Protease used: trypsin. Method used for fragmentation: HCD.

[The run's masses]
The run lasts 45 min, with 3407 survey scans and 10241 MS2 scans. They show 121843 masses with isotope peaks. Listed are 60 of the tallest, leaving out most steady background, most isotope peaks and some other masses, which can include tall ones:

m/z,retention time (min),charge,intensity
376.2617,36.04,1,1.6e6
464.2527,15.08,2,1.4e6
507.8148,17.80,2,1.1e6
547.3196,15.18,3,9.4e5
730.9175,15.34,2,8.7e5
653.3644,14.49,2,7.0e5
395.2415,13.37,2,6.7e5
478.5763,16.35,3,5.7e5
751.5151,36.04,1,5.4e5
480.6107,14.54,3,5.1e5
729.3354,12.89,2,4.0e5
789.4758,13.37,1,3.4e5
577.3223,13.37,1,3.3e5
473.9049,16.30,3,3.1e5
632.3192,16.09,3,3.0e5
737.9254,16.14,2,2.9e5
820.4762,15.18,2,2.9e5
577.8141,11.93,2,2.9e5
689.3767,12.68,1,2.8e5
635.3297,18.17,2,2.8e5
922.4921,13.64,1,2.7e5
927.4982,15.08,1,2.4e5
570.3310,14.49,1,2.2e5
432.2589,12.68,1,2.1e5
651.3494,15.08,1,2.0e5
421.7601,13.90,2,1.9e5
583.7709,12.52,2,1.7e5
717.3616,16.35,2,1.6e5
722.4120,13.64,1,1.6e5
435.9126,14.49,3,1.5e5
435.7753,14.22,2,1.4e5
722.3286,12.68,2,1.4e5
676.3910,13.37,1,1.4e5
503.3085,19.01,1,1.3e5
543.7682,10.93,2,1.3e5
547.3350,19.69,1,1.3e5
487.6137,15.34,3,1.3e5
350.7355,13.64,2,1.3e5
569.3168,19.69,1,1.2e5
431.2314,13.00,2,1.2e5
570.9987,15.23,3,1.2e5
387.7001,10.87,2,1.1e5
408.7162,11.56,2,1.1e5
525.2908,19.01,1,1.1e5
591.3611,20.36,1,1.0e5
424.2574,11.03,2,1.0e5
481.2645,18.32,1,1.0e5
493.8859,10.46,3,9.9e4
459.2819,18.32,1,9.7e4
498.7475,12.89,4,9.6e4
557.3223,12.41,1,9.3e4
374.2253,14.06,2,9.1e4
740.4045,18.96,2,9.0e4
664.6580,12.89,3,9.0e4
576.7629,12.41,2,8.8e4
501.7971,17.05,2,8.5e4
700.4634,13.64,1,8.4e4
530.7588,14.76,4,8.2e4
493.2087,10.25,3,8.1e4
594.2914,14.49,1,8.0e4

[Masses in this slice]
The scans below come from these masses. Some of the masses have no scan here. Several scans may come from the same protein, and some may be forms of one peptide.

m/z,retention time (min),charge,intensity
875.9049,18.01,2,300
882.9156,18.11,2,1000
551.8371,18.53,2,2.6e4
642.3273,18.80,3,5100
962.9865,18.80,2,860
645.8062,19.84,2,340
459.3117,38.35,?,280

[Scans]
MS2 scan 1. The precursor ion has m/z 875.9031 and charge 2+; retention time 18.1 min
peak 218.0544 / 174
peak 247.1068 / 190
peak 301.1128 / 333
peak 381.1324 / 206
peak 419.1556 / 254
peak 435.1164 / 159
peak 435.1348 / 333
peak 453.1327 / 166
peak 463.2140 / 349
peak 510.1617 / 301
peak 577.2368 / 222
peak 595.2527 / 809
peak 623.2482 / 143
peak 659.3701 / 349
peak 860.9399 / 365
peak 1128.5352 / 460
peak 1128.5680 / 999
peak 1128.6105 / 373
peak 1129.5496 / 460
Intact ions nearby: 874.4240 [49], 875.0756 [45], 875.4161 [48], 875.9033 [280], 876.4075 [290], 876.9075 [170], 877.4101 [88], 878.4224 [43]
Proposed sequence: EYC[Carbamidomethyl]GIPGEADEELLR
Confidence: toss-up, 60%
What each peak is: 435.1348: b3-18 | 510.1617: b4 | 595.2527: a5 | 623.2482: b5 | 659.3701: y5 | 1128.5680: y10

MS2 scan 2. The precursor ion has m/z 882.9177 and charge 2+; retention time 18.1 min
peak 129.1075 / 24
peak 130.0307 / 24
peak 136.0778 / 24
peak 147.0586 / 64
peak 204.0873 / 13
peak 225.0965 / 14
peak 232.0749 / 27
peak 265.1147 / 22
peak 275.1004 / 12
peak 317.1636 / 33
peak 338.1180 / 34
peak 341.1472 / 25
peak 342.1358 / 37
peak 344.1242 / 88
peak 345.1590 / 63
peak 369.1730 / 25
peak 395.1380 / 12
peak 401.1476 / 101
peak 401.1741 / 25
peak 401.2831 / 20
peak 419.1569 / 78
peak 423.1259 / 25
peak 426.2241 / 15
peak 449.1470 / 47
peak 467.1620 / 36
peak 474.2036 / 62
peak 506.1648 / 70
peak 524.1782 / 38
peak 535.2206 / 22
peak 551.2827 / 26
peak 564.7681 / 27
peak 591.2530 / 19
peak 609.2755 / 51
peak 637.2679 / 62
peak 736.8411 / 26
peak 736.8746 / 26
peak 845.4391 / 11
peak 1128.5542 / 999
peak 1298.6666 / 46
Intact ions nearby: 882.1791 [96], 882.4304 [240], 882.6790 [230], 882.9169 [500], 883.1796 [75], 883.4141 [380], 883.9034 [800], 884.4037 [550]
Proposed sequence: E[Methyl]YC[Carbamidomethyl]GIPGEADEELLR
Confidence: toss-up, 40%
What each peak is: 136.0778: imm(Y) | 401.2831: y3 | 449.1470: b3-18 | 467.1620: b3 | 506.1648: b4-18 | 524.1782: b4 | 609.2755: a5 | 637.2679: b5 | 845.4391: y7 | 1128.5542: y10 | 1298.6666: y12

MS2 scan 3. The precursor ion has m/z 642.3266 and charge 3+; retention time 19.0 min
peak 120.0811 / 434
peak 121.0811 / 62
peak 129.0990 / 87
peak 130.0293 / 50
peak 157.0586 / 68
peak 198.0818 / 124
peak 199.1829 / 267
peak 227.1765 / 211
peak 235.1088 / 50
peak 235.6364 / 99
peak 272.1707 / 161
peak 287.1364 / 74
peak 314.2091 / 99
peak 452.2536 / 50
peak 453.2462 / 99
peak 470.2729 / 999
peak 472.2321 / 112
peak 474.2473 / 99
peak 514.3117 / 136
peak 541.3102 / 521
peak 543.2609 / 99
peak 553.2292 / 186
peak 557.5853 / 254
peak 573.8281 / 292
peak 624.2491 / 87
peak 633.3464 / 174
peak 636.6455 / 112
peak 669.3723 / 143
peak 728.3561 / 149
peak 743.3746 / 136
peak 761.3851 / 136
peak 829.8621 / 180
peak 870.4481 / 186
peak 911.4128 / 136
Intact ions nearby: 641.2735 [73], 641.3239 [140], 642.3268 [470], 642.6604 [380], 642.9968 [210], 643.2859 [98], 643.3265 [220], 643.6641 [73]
Proposed sequence: IISVTC[Carbamidomethyl]SFFNSQAPTPR
Confidence: near certain, 99%
What each peak is: 120.0811: imm(F) | 199.1829: a2 | 227.1765: b2 | 235.1088: int. SF | 235.6364: y4^2 | 272.1707: y2 | 287.1364: int. SQA | 314.2091: b3 | 452.2536: y4-18 | 453.2462: y4-17 | 470.2729: y4 | 541.3102: y5 | 636.6455: parent-17^3 | 669.3723: y6 | 743.3746: b7-18 | 761.3851: b7 | 870.4481: y8

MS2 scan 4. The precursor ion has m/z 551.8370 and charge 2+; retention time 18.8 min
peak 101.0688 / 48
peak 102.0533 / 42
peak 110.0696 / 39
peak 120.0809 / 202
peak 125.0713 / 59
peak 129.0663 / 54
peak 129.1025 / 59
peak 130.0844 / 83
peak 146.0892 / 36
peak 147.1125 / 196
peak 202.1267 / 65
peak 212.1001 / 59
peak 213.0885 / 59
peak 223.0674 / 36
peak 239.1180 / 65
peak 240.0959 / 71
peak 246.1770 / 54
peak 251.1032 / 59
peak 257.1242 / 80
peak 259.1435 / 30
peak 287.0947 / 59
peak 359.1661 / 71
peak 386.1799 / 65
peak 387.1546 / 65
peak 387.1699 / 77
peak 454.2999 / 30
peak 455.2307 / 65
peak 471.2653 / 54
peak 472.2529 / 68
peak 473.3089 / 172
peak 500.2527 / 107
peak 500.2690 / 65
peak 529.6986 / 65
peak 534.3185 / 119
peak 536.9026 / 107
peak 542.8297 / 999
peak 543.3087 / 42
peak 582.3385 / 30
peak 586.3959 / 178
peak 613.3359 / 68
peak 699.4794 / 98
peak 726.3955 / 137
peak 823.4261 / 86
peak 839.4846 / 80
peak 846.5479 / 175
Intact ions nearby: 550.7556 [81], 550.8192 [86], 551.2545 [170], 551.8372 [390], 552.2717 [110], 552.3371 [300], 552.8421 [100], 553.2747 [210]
Proposed sequence: QQFLINLVK
Confidence: near certain, 99%
What each peak is: 120.0809: imm(F) | 129.1025: y1-18 | 130.0844: y1-17 | 147.1125: y1 | 239.1180: b2-18 | 240.0959: b2-17 | 246.1770: y2 | 257.1242: b2 | 386.1799: b3-18 | 387.1699: b3-17 | 454.2999: int. LINL | 473.3089: y4 | 500.2527: b4-17 | 542.8297: parent-18^2 | 586.3959: y5 | 613.3359: b5-17 | 699.4794: y6 | 726.3955: b6-18 | 839.4846: b7-18 | 846.5479: y7

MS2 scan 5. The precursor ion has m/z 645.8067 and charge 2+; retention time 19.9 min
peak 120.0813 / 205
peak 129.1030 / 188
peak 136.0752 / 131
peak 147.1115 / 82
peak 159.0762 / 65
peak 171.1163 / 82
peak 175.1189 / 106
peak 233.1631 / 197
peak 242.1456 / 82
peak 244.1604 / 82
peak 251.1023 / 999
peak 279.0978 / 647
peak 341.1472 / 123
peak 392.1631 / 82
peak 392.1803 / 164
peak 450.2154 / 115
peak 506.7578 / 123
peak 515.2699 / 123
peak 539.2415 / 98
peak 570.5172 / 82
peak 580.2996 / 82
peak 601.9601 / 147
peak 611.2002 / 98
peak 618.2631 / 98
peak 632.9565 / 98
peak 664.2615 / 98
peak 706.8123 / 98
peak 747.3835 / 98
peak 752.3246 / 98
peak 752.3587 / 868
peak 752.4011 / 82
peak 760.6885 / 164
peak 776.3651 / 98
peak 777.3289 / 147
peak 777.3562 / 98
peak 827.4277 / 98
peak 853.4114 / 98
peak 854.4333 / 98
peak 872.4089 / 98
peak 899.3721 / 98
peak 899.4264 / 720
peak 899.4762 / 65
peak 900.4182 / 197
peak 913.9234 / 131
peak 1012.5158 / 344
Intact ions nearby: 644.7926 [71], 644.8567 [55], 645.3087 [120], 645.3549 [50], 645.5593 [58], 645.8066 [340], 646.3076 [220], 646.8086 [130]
Proposed sequence: DYIFGDYIER
Confidence: near certain, 99%
What each peak is: 120.0813: imm(F) | 136.0752: imm(Y) | 175.1189: y1 | 251.1023: a2 | 279.0978: b2 | 392.1803: b3 | 450.2154: y7^2 | 506.7578: y8^2 | 539.2415: b4 | 580.2996: y4 | 752.3587: y6 | 899.4264: y7 | 1012.5158: y8

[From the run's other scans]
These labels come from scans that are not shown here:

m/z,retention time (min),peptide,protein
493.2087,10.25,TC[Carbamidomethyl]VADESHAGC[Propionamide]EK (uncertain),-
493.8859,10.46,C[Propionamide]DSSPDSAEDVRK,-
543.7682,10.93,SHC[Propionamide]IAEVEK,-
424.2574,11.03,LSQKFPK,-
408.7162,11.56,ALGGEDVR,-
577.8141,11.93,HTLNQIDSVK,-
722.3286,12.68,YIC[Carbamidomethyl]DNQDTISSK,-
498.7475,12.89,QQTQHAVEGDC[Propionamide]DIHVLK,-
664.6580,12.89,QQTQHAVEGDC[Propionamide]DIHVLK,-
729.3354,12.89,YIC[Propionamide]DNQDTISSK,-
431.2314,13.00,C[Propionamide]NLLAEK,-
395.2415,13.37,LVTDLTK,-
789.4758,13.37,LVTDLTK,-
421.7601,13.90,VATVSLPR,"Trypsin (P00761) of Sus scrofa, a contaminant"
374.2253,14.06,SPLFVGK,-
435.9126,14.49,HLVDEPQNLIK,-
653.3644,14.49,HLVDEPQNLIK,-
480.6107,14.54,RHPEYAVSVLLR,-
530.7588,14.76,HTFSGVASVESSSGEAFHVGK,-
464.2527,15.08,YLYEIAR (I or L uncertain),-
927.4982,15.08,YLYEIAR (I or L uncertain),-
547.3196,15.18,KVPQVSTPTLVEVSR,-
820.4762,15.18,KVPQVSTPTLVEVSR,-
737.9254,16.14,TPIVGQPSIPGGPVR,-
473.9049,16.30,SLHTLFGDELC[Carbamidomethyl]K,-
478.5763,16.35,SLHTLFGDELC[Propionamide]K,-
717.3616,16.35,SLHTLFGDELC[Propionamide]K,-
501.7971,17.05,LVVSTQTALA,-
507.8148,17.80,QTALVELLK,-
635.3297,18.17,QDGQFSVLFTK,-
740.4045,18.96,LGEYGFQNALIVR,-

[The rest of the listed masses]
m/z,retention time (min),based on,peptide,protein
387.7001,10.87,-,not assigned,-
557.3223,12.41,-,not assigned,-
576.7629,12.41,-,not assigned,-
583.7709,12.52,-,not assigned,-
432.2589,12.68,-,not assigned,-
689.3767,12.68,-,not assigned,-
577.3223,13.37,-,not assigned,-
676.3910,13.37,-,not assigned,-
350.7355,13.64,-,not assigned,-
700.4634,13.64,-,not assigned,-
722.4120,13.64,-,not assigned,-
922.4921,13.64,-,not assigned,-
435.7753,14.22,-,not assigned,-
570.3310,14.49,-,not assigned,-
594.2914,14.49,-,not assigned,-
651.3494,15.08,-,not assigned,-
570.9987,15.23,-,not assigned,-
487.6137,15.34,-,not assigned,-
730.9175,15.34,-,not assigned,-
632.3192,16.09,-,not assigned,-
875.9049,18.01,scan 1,EYC[Carbamidomethyl]GIPGEADEELLR (uncertain),-
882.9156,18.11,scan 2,E[Methyl]YC[Carbamidomethyl]GIPGEADEELLR (only a guess),-
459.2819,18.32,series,"likely a PEG-type polymer or detergent, in a series with steps of C2H4O",-
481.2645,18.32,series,"likely a PEG-type polymer or detergent, in a series with steps of C2H4O",-
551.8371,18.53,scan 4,QQFLINLVK,-
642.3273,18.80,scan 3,IISVTC[Carbamidomethyl]SFFNSQAPTPR,-
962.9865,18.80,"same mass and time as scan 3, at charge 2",IISVTC[Carbamidomethyl]SFFNSQAPTPR,-
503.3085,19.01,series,"likely a PEG-type polymer or detergent, in a series with steps of C2H4O",-
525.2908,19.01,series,"likely a PEG-type polymer or detergent, in a series with steps of C2H4O",-
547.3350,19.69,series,"likely a PEG-type polymer or detergent, in a series with steps of C2H4O",-
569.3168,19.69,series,"likely a PEG-type polymer or detergent, in a series with steps of C2H4O",-
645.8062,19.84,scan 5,DYIFGDYIER,-
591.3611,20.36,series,"likely a PEG-type polymer or detergent, in a series with steps of C2H4O",-
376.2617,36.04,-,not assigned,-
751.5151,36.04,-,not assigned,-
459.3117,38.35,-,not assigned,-